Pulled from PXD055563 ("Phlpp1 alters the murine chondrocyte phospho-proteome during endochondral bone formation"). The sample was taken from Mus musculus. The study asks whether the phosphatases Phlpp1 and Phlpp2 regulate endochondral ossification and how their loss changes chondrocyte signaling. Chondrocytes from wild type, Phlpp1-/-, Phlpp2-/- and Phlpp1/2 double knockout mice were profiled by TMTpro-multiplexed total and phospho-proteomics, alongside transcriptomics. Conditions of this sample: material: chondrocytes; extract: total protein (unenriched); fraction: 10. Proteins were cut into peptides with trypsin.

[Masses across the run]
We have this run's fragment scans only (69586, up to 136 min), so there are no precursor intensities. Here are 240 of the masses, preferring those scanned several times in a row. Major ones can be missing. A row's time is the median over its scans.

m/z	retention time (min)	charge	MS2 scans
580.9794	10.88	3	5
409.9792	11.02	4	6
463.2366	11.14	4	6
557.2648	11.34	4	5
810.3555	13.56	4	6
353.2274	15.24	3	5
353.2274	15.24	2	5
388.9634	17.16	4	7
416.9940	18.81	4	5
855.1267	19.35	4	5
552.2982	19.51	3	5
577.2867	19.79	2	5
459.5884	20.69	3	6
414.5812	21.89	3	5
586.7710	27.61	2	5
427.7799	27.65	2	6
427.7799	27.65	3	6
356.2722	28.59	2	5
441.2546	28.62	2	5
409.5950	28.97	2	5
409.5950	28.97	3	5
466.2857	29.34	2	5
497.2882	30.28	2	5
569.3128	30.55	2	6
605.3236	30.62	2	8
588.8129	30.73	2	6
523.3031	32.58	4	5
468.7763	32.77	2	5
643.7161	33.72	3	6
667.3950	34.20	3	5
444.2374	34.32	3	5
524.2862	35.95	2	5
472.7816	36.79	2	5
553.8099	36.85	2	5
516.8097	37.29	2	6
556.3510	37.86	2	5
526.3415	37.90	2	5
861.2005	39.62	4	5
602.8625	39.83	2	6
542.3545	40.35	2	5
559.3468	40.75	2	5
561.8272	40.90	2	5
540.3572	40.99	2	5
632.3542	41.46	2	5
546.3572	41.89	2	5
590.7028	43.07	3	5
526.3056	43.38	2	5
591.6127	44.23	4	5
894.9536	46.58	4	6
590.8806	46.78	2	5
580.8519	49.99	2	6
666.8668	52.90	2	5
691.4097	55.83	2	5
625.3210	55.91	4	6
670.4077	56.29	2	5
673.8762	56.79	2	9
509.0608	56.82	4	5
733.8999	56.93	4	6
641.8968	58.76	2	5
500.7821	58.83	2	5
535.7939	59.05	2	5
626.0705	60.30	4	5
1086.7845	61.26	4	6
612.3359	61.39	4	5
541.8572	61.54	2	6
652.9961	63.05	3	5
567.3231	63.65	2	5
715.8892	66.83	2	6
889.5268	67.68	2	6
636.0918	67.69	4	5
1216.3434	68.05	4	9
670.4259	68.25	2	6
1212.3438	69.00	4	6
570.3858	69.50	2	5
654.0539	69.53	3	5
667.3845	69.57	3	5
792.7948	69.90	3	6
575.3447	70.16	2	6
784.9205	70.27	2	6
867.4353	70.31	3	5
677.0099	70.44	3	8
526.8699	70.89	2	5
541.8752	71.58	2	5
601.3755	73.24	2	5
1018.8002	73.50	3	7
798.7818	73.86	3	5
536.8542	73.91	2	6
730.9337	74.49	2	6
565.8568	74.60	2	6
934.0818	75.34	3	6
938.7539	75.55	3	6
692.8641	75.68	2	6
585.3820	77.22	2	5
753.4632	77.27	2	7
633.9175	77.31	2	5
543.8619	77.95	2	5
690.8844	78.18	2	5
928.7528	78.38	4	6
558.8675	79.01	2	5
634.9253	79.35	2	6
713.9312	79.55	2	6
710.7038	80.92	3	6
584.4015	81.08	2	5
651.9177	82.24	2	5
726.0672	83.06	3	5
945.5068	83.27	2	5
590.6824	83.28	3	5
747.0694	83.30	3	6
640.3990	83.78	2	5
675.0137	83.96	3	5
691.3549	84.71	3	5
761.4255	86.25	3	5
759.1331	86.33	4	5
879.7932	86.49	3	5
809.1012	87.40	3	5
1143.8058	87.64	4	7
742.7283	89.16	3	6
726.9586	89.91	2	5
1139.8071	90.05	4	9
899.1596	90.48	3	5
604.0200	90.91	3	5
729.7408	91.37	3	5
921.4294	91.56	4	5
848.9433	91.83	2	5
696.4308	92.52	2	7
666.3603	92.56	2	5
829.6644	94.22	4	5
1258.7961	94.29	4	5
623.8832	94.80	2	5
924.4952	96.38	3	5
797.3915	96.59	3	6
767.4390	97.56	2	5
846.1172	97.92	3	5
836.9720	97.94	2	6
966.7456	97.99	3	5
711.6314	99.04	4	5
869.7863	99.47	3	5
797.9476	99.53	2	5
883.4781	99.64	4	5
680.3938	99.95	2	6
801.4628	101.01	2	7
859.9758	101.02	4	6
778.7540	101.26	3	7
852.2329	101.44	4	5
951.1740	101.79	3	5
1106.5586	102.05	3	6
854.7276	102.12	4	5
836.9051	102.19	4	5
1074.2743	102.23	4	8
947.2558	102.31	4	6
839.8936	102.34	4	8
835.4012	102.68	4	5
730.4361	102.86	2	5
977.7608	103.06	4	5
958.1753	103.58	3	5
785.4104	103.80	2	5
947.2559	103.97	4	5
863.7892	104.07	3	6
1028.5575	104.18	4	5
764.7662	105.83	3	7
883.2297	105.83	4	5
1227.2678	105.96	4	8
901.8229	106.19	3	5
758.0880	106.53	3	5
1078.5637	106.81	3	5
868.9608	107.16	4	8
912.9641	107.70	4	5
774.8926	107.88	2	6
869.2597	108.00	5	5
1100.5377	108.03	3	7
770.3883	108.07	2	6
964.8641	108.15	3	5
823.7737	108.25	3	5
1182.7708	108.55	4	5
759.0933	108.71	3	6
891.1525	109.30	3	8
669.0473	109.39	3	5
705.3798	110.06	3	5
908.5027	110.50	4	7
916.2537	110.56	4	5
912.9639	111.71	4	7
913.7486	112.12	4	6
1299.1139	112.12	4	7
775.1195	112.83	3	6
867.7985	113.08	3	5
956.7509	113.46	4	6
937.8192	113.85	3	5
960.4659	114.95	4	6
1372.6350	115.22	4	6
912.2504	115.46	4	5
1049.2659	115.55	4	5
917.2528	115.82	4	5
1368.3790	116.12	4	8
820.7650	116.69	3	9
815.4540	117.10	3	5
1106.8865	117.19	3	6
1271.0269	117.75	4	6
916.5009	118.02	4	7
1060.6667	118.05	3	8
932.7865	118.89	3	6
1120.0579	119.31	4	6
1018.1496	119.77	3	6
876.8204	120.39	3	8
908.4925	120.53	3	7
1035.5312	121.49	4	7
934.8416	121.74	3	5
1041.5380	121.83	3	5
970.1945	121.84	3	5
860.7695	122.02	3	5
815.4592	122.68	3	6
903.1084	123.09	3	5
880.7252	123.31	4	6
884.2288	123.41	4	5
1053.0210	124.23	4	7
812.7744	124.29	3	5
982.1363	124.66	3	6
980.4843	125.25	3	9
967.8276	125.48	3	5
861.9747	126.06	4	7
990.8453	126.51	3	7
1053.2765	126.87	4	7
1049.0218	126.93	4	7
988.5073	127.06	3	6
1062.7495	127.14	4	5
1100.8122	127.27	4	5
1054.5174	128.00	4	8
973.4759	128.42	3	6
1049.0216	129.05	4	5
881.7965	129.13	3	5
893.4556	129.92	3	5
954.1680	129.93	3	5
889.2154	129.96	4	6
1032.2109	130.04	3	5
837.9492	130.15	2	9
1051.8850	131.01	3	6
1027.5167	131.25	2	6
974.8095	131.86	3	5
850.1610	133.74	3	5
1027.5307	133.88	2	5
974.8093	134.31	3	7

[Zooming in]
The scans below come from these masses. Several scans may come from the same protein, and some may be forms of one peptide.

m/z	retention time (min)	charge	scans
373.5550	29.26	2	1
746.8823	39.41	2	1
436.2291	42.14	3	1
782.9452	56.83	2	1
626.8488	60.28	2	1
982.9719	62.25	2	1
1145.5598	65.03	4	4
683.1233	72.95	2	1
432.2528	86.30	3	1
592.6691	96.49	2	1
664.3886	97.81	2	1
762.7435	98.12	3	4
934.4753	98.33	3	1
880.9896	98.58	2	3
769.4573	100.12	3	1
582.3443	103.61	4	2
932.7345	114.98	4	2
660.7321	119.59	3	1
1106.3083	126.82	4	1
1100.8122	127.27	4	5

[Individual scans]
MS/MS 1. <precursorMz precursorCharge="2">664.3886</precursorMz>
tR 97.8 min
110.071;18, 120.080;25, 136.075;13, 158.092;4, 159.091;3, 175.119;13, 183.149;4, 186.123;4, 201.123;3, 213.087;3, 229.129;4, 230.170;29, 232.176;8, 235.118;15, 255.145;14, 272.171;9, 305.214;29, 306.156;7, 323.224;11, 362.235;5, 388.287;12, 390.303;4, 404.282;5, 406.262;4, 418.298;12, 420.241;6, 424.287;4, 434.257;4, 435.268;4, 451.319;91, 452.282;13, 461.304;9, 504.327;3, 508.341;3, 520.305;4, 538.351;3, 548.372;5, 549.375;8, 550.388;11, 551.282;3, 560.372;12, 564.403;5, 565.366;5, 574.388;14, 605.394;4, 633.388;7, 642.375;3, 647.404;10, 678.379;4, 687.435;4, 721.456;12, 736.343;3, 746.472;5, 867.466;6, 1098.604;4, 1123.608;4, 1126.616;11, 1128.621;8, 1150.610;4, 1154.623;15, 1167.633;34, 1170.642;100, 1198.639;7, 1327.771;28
Proposed peptides:
1. [+304.2071]-GVLFFSTPR - 0.99
From: Anaphase-promoting complex subunit 2 (Anapc2, Q8BZQ7)
Annotation:
120.080	imm F
158.092	y1-17
175.119	y1
255.145	y2-17
272.171	y2
305.214	intact tag
362.235	b1
461.304	b2
574.388	b3
721.456	b4
867.466	y7
1327.771	precursor

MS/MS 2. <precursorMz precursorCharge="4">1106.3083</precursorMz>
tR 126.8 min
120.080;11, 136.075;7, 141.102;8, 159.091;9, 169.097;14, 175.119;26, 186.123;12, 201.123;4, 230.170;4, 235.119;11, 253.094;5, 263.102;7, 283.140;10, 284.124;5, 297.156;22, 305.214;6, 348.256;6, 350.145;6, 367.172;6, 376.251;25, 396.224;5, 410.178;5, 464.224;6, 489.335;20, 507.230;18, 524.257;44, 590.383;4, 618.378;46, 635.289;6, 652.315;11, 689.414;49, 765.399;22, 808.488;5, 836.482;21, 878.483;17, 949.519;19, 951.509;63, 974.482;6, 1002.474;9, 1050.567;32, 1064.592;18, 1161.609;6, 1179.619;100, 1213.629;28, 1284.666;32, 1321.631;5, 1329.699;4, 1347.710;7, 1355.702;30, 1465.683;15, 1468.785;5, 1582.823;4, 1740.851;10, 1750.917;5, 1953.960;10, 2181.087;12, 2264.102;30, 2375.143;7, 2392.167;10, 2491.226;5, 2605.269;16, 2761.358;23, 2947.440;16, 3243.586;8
Proposed peptides: not identified

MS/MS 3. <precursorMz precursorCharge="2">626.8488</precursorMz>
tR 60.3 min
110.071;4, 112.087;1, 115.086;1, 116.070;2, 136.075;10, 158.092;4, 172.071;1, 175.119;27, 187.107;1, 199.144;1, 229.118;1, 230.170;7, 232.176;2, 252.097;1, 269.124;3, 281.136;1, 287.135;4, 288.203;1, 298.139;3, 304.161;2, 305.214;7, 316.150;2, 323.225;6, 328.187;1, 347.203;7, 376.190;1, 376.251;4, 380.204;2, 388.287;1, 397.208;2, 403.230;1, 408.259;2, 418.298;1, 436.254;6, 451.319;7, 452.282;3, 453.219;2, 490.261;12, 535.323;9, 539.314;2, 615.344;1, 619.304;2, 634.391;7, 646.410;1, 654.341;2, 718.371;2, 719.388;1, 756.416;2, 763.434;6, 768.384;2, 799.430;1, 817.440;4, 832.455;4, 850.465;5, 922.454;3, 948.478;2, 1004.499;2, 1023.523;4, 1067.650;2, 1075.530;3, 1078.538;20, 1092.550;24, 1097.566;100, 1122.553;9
Proposed peptides:
1. [+304.2071]-MVVESVER - 0.99
From: NGFI-A-binding protein 2 (Nab2, Q61127)
Annotation:
112.087	imm R-17
158.092	y1-17
175.119	y1
287.135	y2-17
298.139	int(VES-18)
304.161	y2
305.214	intact tag
316.150	int(VES)
328.187	int(VVE)
403.230	y3
408.259	a1
436.254	b1
490.261	y4
535.323	b2
619.304	y5
634.391	b3
718.371	y6
763.434	b4
799.430	y7-18
817.440	y7
832.455	b5-18
850.465	b5

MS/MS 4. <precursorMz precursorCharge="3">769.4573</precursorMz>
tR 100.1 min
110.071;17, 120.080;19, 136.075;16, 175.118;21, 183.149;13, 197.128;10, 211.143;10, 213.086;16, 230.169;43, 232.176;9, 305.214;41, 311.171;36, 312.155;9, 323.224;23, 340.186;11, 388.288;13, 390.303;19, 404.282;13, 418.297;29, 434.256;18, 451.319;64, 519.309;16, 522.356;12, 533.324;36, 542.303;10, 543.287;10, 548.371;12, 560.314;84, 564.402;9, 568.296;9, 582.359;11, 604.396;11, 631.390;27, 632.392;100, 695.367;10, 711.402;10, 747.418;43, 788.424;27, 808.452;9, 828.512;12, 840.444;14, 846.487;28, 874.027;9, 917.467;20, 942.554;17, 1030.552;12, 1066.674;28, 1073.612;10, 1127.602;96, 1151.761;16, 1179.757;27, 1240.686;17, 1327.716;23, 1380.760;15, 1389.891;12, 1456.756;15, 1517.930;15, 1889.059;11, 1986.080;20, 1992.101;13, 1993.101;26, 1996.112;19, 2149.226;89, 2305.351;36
Proposed peptides:
1. [+304.2071]-IK[+304.2071]ESLPIELDQLSGR - 0.99
From: Oxidation resistance protein 1 (Oxr1, Q4KMM3)
Annotation:
175.118	y1
305.214	intact tag
340.186	int(PIE)
390.303	a1
418.297	b1
542.303	y5-18
543.287	y5-17
560.314	y5
568.296	int(PIELD)
788.424	y7
874.027	b10^2+
917.467	y8
1030.552	y9
1066.674	b4
1127.602	y10
1151.761	a5
1179.757	b5
1240.686	y11
1327.716	y12
1389.891	b7
1456.756	y13
1889.059	y14

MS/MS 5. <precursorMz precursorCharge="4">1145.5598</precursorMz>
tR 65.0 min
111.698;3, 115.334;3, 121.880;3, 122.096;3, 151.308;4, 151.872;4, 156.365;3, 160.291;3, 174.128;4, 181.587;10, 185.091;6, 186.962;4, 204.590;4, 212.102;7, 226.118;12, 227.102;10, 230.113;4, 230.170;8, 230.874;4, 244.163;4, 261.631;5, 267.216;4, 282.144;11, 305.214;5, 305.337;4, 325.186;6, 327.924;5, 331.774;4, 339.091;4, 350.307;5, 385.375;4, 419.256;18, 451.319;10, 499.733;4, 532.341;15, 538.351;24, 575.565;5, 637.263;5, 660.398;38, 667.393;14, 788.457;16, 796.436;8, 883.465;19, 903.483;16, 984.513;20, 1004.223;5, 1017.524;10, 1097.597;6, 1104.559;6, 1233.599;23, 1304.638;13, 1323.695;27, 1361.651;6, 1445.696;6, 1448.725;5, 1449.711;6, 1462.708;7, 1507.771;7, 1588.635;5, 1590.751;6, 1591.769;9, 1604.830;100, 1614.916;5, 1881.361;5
Proposed peptides:
1. [+304.2071]-NIQQDNSEAGTQPQVQTDGQQTSQSPPSPELTSEESK[+304.2071] - 0.99
From: Heat shock protein 105 kDa (Hsph1, Q61699)
Annotation:
185.091	int(SP)
212.102	int(TQ-18)
226.118	int(QP)
227.102	int(PE)
230.113	int(TQ)
282.144	int(SPP)
305.214	intact tag
325.186	int(PQV)
419.256	b1
451.319	y1
532.341	b2
538.351	y2
660.398	b3
667.393	y3
788.457	b4
796.436	y4
883.465	y5
903.483	b5
984.513	y6
1017.524	b6
1097.597	y7
1104.559	b7
1233.599	b8
1304.638	b9
1323.695	y9
1361.651	b10
1462.708	b11
1507.771	y11
1590.751	b12
1604.830	y12

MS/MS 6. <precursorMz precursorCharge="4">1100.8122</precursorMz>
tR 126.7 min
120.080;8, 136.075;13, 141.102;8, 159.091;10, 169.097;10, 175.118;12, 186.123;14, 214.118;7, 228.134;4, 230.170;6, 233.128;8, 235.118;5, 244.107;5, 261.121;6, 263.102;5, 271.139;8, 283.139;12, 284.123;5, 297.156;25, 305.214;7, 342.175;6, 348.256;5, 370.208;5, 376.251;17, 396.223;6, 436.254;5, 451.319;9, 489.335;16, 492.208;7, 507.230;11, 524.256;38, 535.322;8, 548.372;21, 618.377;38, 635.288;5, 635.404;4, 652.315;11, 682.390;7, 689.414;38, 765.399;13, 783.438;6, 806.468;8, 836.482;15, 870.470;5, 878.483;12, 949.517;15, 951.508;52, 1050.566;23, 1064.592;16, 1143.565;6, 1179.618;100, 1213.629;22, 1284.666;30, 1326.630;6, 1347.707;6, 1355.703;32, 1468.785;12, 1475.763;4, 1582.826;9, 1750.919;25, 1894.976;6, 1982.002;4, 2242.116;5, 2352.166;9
Proposed peptides:
1. [+304.2071]-ALEAFDLDPAQWGVNVQPYSGSPANLAAYTALLQPHDR - 0.99
From: Serine hydroxymethyltransferase, mitochondrial (Shmt2, Q9CZN7)
Annotation:
120.080	imm F
136.075	imm Y
141.102	int(PA-28)
159.091	imm W
169.097	int(PA)
175.118	y1
186.123	int(VN-28)
214.118	int(VN)
228.134	int(VQ)
233.128	int(PY-28)
235.118	int(PH)
244.107	int(WG)
261.121	int(PY)
263.102	int(FD)
271.139	int(GVN)
283.139	int(PAN)
284.123	int(DPA)
297.156	int(PAQ)
305.214	intact tag
342.175	int(NVQ)
348.256	a1
370.208	int(GVNV)
376.251	b1
396.223	int(PANL)
489.335	b2
492.208	int(PYSGS)
507.230	y4-17
524.256	y4
618.377	b3
635.288	y5-17
652.315	y5
689.414	b4
765.399	y6
836.482	b5
878.483	y7
949.517	y8
951.508	b6
1050.566	y9
1064.592	b7
1179.618	b8
1213.629	y10
1284.666	y11
1347.707	b10
1355.703	y12
1468.785	y13
1475.763	b11
1582.826	y14
1750.919	y16
1894.976	y18
1982.002	y19
2242.116	y21
2352.166	y22-18

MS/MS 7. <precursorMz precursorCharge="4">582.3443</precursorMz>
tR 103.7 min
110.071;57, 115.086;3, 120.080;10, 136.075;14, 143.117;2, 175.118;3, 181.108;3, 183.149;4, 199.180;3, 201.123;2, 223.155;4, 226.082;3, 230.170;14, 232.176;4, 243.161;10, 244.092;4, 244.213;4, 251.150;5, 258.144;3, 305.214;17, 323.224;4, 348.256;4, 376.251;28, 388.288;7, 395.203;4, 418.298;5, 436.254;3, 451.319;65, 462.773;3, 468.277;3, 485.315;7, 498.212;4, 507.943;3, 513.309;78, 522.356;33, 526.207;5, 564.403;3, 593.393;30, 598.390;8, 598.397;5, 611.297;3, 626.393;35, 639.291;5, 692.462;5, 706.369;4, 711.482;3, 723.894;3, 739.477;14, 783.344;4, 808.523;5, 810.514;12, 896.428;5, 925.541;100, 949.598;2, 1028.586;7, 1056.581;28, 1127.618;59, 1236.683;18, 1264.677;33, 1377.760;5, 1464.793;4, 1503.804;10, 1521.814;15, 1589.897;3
Proposed peptides:
1. [+304.2071]-AHLLADMAHISGLVAAK[+304.2071] - 0.99
From: Serine hydroxymethyltransferase, mitochondrial (Shmt2, Q9CZN7)
Annotation:
110.071	imm H
201.123	int(IS)
223.155	int(HL-28)
251.150	int(HL)
258.144	int(ISG)
305.214	intact tag
348.256	a1
376.251	b1
395.203	int(HISG)
451.319	y1
485.315	a2
507.943	b12^3+
513.309	b2
522.356	y2
593.393	y3
598.397	a3
626.393	b3
692.462	y4
711.482	a4
723.894	b11-18^2+
739.477	b4
810.514	b5
925.541	b6
949.598	y7
1028.586	a7
1056.581	b7
1127.618	b8
1236.683	a9
1264.677	b9
1377.760	b10
1464.793	b11
1503.804	b12-18
1521.814	b12

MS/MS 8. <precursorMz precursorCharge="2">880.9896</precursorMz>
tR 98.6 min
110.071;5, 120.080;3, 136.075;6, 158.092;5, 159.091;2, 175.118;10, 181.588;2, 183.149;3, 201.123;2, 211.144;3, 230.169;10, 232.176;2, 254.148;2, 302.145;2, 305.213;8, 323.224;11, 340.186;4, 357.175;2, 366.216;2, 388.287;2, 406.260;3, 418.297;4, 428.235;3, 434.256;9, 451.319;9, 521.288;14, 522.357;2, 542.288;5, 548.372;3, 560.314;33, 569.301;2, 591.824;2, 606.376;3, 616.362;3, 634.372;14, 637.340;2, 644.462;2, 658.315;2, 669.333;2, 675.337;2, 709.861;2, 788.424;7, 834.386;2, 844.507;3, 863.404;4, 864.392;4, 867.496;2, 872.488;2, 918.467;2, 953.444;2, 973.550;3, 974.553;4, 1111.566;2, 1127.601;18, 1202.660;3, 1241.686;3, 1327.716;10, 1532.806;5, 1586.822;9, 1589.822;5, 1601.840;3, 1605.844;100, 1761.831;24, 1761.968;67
Relative to scan 4, this peptide measures about 545.39 Da lighter. Recurring here: that scan's y1, y5, y7, y10 and y12. Moved by the same mass: scan 4's b4 to 521.288 (b2 here), b5 to 634.372 (b3 here), b7 to 844.507 (b5 here).
Proposed peptides:
1. [+304.2071]-ESLPIELDQLSGR - 0.99
From: Oxidation resistance protein 1 (Oxr1, Q4KMM3)
Annotation:
158.092	y1-17
175.118	y1
302.145	y3-17
305.213	intact tag
340.186	int(PIE)
357.175	int(LDQ)
406.260	a1
434.256	b1
521.288	b2
560.314	y5
606.376	a3
616.362	b3-18
634.372	b3
658.315	y6-17
675.337	y6
788.424	y7
844.507	b5
973.550	b6
974.553	b6 isotope
1127.601	y10
1327.716	y12

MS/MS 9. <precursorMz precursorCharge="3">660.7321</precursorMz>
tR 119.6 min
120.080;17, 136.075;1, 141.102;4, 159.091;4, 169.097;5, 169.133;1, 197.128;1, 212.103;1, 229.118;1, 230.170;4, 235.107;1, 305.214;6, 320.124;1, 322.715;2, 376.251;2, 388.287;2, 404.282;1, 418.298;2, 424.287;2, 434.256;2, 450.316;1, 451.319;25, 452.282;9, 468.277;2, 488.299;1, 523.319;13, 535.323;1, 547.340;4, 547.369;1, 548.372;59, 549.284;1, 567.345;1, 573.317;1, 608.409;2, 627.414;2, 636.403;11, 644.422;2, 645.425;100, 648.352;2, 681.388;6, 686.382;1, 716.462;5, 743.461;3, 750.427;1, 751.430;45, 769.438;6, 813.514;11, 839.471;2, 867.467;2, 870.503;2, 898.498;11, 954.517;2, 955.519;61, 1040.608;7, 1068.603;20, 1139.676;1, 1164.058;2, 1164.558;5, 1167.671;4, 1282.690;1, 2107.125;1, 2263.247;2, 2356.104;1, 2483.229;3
Proposed peptides:
1. [+304.2071]-FALDFGLVPAPPK[+304.2071] - 0.99
From: Trans-L-3-hydroxyproline dehydratase (L3hypdh, Q9CXA2)
Annotation:
120.080	imm F
141.102	int(PA-28)
169.097	int(PA)
169.133	int(VP-28)
197.128	int(VP)
229.118	int(LD)
305.214	intact tag
320.124	int(DFG)
424.287	a1
451.319	y1
452.282	b1
523.319	b2
548.372	y2
608.409	a3
627.414	y3-18
636.403	b3
645.425	y3
716.462	y4
751.430	b4
813.514	y5
870.503	a5
898.498	b5
955.519	b6
1040.608	a7
1068.603	b7
1139.676	a8
1167.671	b8

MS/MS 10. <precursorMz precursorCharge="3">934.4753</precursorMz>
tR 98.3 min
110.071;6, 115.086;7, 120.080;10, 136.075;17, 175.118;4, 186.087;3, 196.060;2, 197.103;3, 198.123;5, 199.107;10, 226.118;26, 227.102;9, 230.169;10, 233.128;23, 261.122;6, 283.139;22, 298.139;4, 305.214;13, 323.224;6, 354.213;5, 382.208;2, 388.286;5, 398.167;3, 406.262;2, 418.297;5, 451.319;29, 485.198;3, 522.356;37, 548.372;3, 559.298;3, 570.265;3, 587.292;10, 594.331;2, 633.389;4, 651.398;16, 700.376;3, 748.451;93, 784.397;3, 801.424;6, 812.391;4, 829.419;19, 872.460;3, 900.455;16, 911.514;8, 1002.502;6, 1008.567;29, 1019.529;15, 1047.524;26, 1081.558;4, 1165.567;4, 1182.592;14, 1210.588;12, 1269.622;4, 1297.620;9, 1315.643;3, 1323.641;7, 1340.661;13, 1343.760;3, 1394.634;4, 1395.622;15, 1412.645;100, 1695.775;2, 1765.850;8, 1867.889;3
Proposed peptides:
1. RGPFELEAFYSDPQGVPYPEAK[+304.2071] - 0.99
From: Heat shock protein 105 kDa (Hsph1, Q61699)
Annotation:
120.080	imm F
136.075	imm Y
186.087	int(QG)
197.103	b2-17
198.123	int(PQ-28)
199.107	int(PE-28)
226.118	int(PQ)
227.102	int(PE)
233.128	int(PY-28)
261.122	int(PY)
283.139	int(PQG)
298.139	int(PEA)
305.214	intact tag
382.208	int(PQGV)
398.167	int(DPQG)
451.319	y1
522.356	y2
559.298	a5
570.265	b5-17
587.292	b5
633.389	y3-18
651.398	y3
700.376	b6
748.451	y4
801.424	a7
812.391	b7-17
829.419	b7
872.460	a8
900.455	b8
911.514	y5
1008.567	y6
1019.529	a9
1047.524	b9
1182.592	a10
1210.588	b10
1269.622	a11
1297.620	b11
1394.634	b12-18
1395.622	b12-17
1412.645	b12

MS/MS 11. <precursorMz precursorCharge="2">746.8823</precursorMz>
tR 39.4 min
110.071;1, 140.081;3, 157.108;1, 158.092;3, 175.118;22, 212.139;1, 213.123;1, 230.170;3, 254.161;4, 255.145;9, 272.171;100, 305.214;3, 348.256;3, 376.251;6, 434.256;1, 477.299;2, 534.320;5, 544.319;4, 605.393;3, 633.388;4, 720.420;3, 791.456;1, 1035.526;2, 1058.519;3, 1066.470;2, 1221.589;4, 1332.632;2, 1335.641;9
Proposed peptides:
1. [+304.2071]-ATGVSAEDADPR - 0.99
From: Oxidation resistance protein 1 (Oxr1, Q4KMM3)
Annotation:
157.108	y1-18
158.092	y1-17
175.118	y1
254.161	y2-18
255.145	y2-17
272.171	y2
305.214	intact tag
348.256	a1
376.251	b1
477.299	b2
534.320	b3
605.393	a4
633.388	b4
720.420	b5
791.456	b6
1035.526	b8
1221.589	b10

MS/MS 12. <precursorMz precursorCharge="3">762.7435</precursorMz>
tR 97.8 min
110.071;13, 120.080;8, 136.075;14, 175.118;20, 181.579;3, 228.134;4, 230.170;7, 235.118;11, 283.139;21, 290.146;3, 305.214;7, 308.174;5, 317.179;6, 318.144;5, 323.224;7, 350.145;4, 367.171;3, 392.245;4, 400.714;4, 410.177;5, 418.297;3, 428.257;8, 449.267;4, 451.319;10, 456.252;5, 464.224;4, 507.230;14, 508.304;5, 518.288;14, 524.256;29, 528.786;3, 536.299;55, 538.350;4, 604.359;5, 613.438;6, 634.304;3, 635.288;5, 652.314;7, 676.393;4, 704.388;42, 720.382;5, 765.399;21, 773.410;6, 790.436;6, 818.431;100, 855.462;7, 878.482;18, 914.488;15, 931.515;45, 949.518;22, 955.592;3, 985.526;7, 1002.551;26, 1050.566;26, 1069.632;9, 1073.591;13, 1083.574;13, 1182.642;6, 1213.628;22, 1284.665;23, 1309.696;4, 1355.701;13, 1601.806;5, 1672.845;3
Relative to scan 6, this peptide measures about 2114.01 Da lighter. Shared peaks include that scan's y5, y6, y7, y8, y9, y10, y11 and y12.
Proposed peptides:
1. [+304.2071]-SGSPANLAAYTALLQPHDR - 0.99
From: Serine hydroxymethyltransferase, mitochondrial (Shmt2, Q9CZN7)
Annotation:
110.071	imm H
136.075	imm Y
175.118	y1
228.134	int(NL)
235.118	int(PH)
283.139	int(PAN)
290.146	y2
305.214	intact tag
318.144	y5-17^2+
350.145	int(PHD)
392.245	b1
410.177	y3-17
449.267	b2
507.230	y4-17
508.304	a3
518.288	b3-18
524.256	y4
536.299	b3
634.304	y5-18
635.288	y5-17
652.314	y5
676.393	a5
704.388	b5
765.399	y6
790.436	a6
818.431	b6
878.482	y7
914.488	b7-17
931.515	b7
949.518	y8
985.526	b8-17
1002.551	b8
1050.566	y9
1073.591	b9
1213.628	y10
1284.665	y11
1355.701	y12

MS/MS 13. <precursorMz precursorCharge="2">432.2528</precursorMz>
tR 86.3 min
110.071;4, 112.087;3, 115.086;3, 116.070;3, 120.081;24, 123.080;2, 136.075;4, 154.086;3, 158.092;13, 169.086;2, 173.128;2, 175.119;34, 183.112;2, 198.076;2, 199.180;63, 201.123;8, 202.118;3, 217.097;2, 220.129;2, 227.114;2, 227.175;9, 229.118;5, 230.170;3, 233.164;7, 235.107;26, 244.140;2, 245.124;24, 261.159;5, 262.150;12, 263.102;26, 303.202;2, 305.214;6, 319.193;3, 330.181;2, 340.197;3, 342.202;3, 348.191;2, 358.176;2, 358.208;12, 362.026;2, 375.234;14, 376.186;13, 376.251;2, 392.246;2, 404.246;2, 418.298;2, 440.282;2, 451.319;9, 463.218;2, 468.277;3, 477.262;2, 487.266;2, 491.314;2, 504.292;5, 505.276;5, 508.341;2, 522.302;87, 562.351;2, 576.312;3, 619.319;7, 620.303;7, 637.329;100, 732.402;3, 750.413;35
Proposed peptides:
1. [+42.0106]-VSFSLLR - 0.55
From: Serine hydroxymethyltransferase, mitochondrial (Shmt2, Q9CZN7), if the peptide is right
Annotation:
112.087	imm R-17
120.081	imm F
158.092	y1-17
175.119	y1
201.123	a2
229.118	b2
348.191	a3
358.176	b3-18
376.186	b3
463.218	b4

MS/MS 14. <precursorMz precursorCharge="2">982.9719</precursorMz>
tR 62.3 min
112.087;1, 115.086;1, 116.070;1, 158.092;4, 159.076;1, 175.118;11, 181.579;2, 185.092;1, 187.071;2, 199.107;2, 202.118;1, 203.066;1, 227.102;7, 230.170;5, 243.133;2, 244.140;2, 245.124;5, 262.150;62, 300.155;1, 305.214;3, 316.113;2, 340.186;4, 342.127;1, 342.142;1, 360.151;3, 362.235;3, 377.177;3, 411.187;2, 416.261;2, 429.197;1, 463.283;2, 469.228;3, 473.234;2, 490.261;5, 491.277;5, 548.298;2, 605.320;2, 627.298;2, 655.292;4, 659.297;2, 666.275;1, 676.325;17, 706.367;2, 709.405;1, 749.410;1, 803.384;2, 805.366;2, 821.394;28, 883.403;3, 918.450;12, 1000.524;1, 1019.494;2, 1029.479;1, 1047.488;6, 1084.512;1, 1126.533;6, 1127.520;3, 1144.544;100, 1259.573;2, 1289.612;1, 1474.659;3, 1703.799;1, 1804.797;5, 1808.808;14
Proposed peptides:
1. [+304.2071]-GEGGTDPELEGELDSR - 0.99
From: Anaphase-promoting complex subunit 2 (Anapc2, Q8BZQ7)
Annotation:
112.087	imm R-17
158.092	y1-17
159.076	int(GT)
175.118	y1
187.071	int(EG)
199.107	int(PE-28)
203.066	int(DS)
227.102	int(PE)
243.133	int(EL)
244.140	y2-18
245.124	y2-17
262.150	y2
300.155	int(LEG)
305.214	intact tag
316.113	int(EGE)
340.186	int(PEL)
342.127	int(DPE)
360.151	y3-17
362.235	b1
377.177	y3
429.197	int(ELEG)
463.283	a2
469.228	int(PELE)
473.234	y4-17
490.261	y4
491.277	b2
548.298	b3
605.320	b4
655.292	int(PELEGE)
659.297	y6-17
676.325	y6
706.367	b5
803.384	b6-18
805.366	y7
821.394	b6
918.450	b7
1019.494	a8
1029.479	b8-18
1047.488	b8
1126.533	y10-18
1127.520	y10-17
1144.544	y10
1259.573	y11
1289.612	b10
1474.659	y14
1703.799	b14

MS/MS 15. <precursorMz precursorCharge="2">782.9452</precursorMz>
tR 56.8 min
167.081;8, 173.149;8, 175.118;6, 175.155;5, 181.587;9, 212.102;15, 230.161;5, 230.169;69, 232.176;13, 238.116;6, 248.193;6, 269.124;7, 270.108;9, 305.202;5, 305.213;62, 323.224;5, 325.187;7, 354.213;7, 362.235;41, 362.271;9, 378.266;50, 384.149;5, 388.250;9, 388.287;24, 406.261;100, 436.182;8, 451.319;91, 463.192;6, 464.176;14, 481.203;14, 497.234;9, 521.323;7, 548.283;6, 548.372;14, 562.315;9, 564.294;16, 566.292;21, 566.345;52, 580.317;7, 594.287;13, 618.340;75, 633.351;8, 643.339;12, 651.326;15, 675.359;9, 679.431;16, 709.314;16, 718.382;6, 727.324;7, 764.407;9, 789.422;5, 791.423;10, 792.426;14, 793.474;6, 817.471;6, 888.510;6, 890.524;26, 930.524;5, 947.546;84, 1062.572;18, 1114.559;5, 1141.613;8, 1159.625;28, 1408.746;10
Proposed peptides:
1. [+304.2071]-TPN[+0.9840]GPNIDK[+304.2071] - 0.99
From: Heat shock protein 105 kDa (Hsph1, Q61699)
Annotation:
212.102	int(PN)
269.124	int(GPN)
270.108	int(PN[+0.9840]G)
305.213	intact tag
325.187	int(PNI)
378.266	a1
384.149	int(N[+0.9840]GPN)
406.261	b1
451.319	y1
481.203	int(PN[+0.9840]GPN)
566.345	y2
580.317	y8^2+
594.287	int(PN[+0.9840]GPNI)
618.340	b3
675.359	b4
679.431	y3
793.474	y4
890.524	y5
930.524	y6-17
947.546	y6
1062.572	y7
1114.559	b8
1141.613	y8-18
1159.625	y8

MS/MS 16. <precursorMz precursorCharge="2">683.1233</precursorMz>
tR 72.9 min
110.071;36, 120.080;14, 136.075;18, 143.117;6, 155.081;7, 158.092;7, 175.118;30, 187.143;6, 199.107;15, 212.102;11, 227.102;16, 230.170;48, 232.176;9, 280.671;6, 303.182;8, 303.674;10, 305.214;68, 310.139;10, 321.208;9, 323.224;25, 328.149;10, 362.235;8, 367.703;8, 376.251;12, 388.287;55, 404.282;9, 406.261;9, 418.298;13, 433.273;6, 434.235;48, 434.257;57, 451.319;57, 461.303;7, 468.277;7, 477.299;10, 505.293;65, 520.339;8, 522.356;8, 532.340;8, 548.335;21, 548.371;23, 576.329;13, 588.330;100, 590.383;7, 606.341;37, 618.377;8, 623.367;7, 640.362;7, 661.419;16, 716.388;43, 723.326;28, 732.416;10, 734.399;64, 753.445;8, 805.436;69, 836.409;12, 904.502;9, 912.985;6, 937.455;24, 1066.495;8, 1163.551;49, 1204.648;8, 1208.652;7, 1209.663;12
Proposed peptides: no reliable match

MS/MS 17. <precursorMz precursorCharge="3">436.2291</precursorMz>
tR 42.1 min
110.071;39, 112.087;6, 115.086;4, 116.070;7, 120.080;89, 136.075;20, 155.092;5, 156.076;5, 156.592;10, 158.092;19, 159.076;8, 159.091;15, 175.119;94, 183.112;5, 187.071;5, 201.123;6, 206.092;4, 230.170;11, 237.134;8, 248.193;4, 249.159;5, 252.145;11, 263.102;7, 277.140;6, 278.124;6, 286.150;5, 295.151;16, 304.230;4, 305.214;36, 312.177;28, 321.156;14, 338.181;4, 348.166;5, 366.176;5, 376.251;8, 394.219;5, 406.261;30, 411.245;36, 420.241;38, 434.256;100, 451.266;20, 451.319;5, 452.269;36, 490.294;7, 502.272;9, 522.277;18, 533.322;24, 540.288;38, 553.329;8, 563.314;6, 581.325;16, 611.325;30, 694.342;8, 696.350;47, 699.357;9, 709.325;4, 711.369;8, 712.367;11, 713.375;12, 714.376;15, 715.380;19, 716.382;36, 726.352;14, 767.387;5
Proposed peptides:
1. [+304.2071]-EFN[+0.9840]AEVHR - 0.99
From: Large ribosomal subunit protein uL18 (Rpl5, P47962)
Annotation:
110.071	imm H
112.087	imm R-17
120.080	imm F
156.592	y2^2+
158.092	y1-17
159.076	int(N[+0.9840]A-28)
175.119	y1
187.071	int(N[+0.9840]A)
237.134	int(VH)
263.102	int(FN[+0.9840])
295.151	y2-17
305.214	intact tag
312.177	y2
348.166	int(EVH-18)
366.176	int(EVH)
394.219	y3-17
406.261	a1
411.245	y3
434.256	b1
522.277	y4-18
540.288	y4
553.329	a2
563.314	b2-18
581.325	b2
611.325	y5
696.350	b3
709.325	y6-17
726.352	y6
767.387	b4

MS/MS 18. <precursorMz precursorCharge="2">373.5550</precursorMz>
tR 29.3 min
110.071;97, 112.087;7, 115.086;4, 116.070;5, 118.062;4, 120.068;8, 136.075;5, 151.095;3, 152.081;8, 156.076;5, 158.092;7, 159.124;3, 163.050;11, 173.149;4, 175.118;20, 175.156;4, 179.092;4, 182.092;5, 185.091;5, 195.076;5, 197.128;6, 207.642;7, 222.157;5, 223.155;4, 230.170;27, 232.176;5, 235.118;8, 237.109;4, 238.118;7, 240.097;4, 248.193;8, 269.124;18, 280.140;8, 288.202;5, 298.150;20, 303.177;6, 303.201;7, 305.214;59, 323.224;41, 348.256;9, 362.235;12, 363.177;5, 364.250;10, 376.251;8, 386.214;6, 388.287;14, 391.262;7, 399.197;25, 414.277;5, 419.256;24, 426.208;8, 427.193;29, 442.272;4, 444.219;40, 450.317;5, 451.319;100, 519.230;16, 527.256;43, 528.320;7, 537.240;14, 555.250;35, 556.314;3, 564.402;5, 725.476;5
Proposed peptides: no reliable match

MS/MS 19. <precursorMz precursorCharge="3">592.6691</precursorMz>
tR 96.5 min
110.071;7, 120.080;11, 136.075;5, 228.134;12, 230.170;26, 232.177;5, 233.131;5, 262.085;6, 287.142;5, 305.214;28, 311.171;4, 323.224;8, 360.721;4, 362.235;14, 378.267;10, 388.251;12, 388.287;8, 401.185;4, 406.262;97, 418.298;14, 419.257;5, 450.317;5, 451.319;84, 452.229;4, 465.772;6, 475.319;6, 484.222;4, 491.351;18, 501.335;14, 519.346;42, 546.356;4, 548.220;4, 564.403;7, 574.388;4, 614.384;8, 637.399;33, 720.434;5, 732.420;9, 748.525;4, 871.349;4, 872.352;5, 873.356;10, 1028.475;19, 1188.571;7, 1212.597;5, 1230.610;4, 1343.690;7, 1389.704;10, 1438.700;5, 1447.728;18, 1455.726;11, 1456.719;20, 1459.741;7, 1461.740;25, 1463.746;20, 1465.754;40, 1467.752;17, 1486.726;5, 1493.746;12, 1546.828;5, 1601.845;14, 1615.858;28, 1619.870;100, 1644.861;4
Proposed peptides:
1. [+304.2071]-NAQAMADALLK[+304.2071] plus a sodium ion in place of a proton (+21.982 Da), site not determined - 0.30
From: Serine hydroxymethyltransferase, mitochondrial (Shmt2, Q9CZN7), if the peptide is right
Annotation:
305.214	intact tag
419.257	b1
451.319	y1
564.403	y2
748.525	y4
1028.475	b7
1212.597	b9

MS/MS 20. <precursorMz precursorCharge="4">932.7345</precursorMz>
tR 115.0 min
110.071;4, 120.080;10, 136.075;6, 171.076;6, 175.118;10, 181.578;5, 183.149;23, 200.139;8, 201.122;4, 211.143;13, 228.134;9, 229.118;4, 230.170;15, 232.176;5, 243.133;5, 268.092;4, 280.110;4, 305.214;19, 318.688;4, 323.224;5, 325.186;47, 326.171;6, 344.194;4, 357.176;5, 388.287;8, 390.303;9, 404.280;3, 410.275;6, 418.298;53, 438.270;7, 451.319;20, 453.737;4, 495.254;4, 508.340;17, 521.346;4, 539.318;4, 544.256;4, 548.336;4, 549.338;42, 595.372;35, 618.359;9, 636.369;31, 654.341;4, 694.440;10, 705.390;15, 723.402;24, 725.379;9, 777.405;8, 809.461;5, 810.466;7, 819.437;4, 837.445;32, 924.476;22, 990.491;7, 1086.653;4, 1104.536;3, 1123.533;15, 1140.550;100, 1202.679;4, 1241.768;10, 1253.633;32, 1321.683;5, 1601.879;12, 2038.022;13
Proposed peptides:
1. [+304.2071]-LMSSNSTDLPLNIEC[+57.0215]FMNDK[+304.2071]DVSGK[+304.2071] - 0.99
From: Heat shock protein 105 kDa (Hsph1, Q61699)
Annotation:
120.080	imm F
183.149	int(LP-28)
200.139	int(LN-28)
201.122	int(DL-28)
211.143	int(LP)
228.134	int(LN)
229.118	int(DL)
243.133	int(IE)
305.214	intact tag
325.186	int(PLN)
326.171	int(DLP)
357.176	int(NIE)
390.303	a1
418.298	b1
438.270	int(LPLN)
451.319	y1
508.340	y2
521.346	a2
548.336	int(DK[+304.2071])
549.338	b2
595.372	y3
618.359	b3-18
636.369	b3
694.440	y4
705.390	b4-18
723.402	b4
777.405	int(NDK[+304.2071]D)
809.461	y5
819.437	b5-18
837.445	b5
924.476	b6
1123.533	b8-17
1140.550	b8
1241.768	y6
1253.633	b9
1601.879	y9
2038.022	y12

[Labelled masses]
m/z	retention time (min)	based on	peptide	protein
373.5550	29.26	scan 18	unknown	-
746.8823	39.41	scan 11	[+304.2071]-ATGVSAEDADPR	Oxr1
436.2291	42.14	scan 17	[+304.2071]-EFN[+0.9840]AEVHR	Rpl5
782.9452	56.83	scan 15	[+304.2071]-TPN[+0.9840]GPNIDK[+304.2071]	Hsph1
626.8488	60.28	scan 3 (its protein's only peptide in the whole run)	[+304.2071]-MVVESVER	Nab2 (rests on one peptide)
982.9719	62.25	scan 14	[+304.2071]-GEGGTDPELEGELDSR	Anapc2
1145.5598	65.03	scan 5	[+304.2071]-NIQQDNSEAGTQPQVQTDGQQTSQSPPSPELTSEESK[+304.2071]	Hsph1
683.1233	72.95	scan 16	unknown	-
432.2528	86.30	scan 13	[+42.0106]-VSFSLLR (uncertain)	Shmt2, if the peptide is right
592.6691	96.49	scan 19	[+304.2071]-NAQAMADALLK[+304.2071], carrying a sodium ion in place of a proton (+21.982 Da) at an undetermined site (only a guess)	Shmt2, if the peptide is right
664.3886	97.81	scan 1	[+304.2071]-GVLFFSTPR	Anapc2
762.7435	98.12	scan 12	[+304.2071]-SGSPANLAAYTALLQPHDR	Shmt2
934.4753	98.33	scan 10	RGPFELEAFYSDPQGVPYPEAK[+304.2071]	Hsph1
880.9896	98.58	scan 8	[+304.2071]-ESLPIELDQLSGR	Oxr1
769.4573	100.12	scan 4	[+304.2071]-IK[+304.2071]ESLPIELDQLSGR	Oxr1
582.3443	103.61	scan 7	[+304.2071]-AHLLADMAHISGLVAAK[+304.2071]	Shmt2
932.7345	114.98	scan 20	[+304.2071]-LMSSNSTDLPLNIEC[+57.0215]FMNDK[+304.2071]DVSGK[+304.2071]	Hsph1
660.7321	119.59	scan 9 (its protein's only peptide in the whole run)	[+304.2071]-FALDFGLVPAPPK[+304.2071]	L3hypdh (rests on one peptide)
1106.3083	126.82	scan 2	unknown	-
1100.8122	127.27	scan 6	[+304.2071]-ALEAFDLDPAQWGVNVQPYSGSPANLAAYTALLQPHDR	Shmt2

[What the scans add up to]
- Scans 1 and 14: 2 peptides of Anaphase-promoting complex subunit 2 (Anapc2, Q8BZQ7). These scans cover residues 174-182 and 206-221 of its 837 residues.
- Scans 4, 8 and 11: 3 peptides of Oxidation resistance protein 1 (Oxr1, Q4KMM3). These scans cover residues 282-296 and 304-315 of its 866 residues.
- Scans 5, 10, 15 and 20: 4 peptides of Heat shock protein 105 kDa (Hsph1, Q61699). These scans cover residues 276-300, 437-458, 531-567 and 816-824 of its 858 residues.
- Scans 6, 7 and 12: 3 peptides of Serine hydroxymethyltransferase, mitochondrial (Shmt2, Q9CZN7). These scans cover residues 123-160 and 246-262 of its 504 residues. Scans 13 and 19 may belong here too.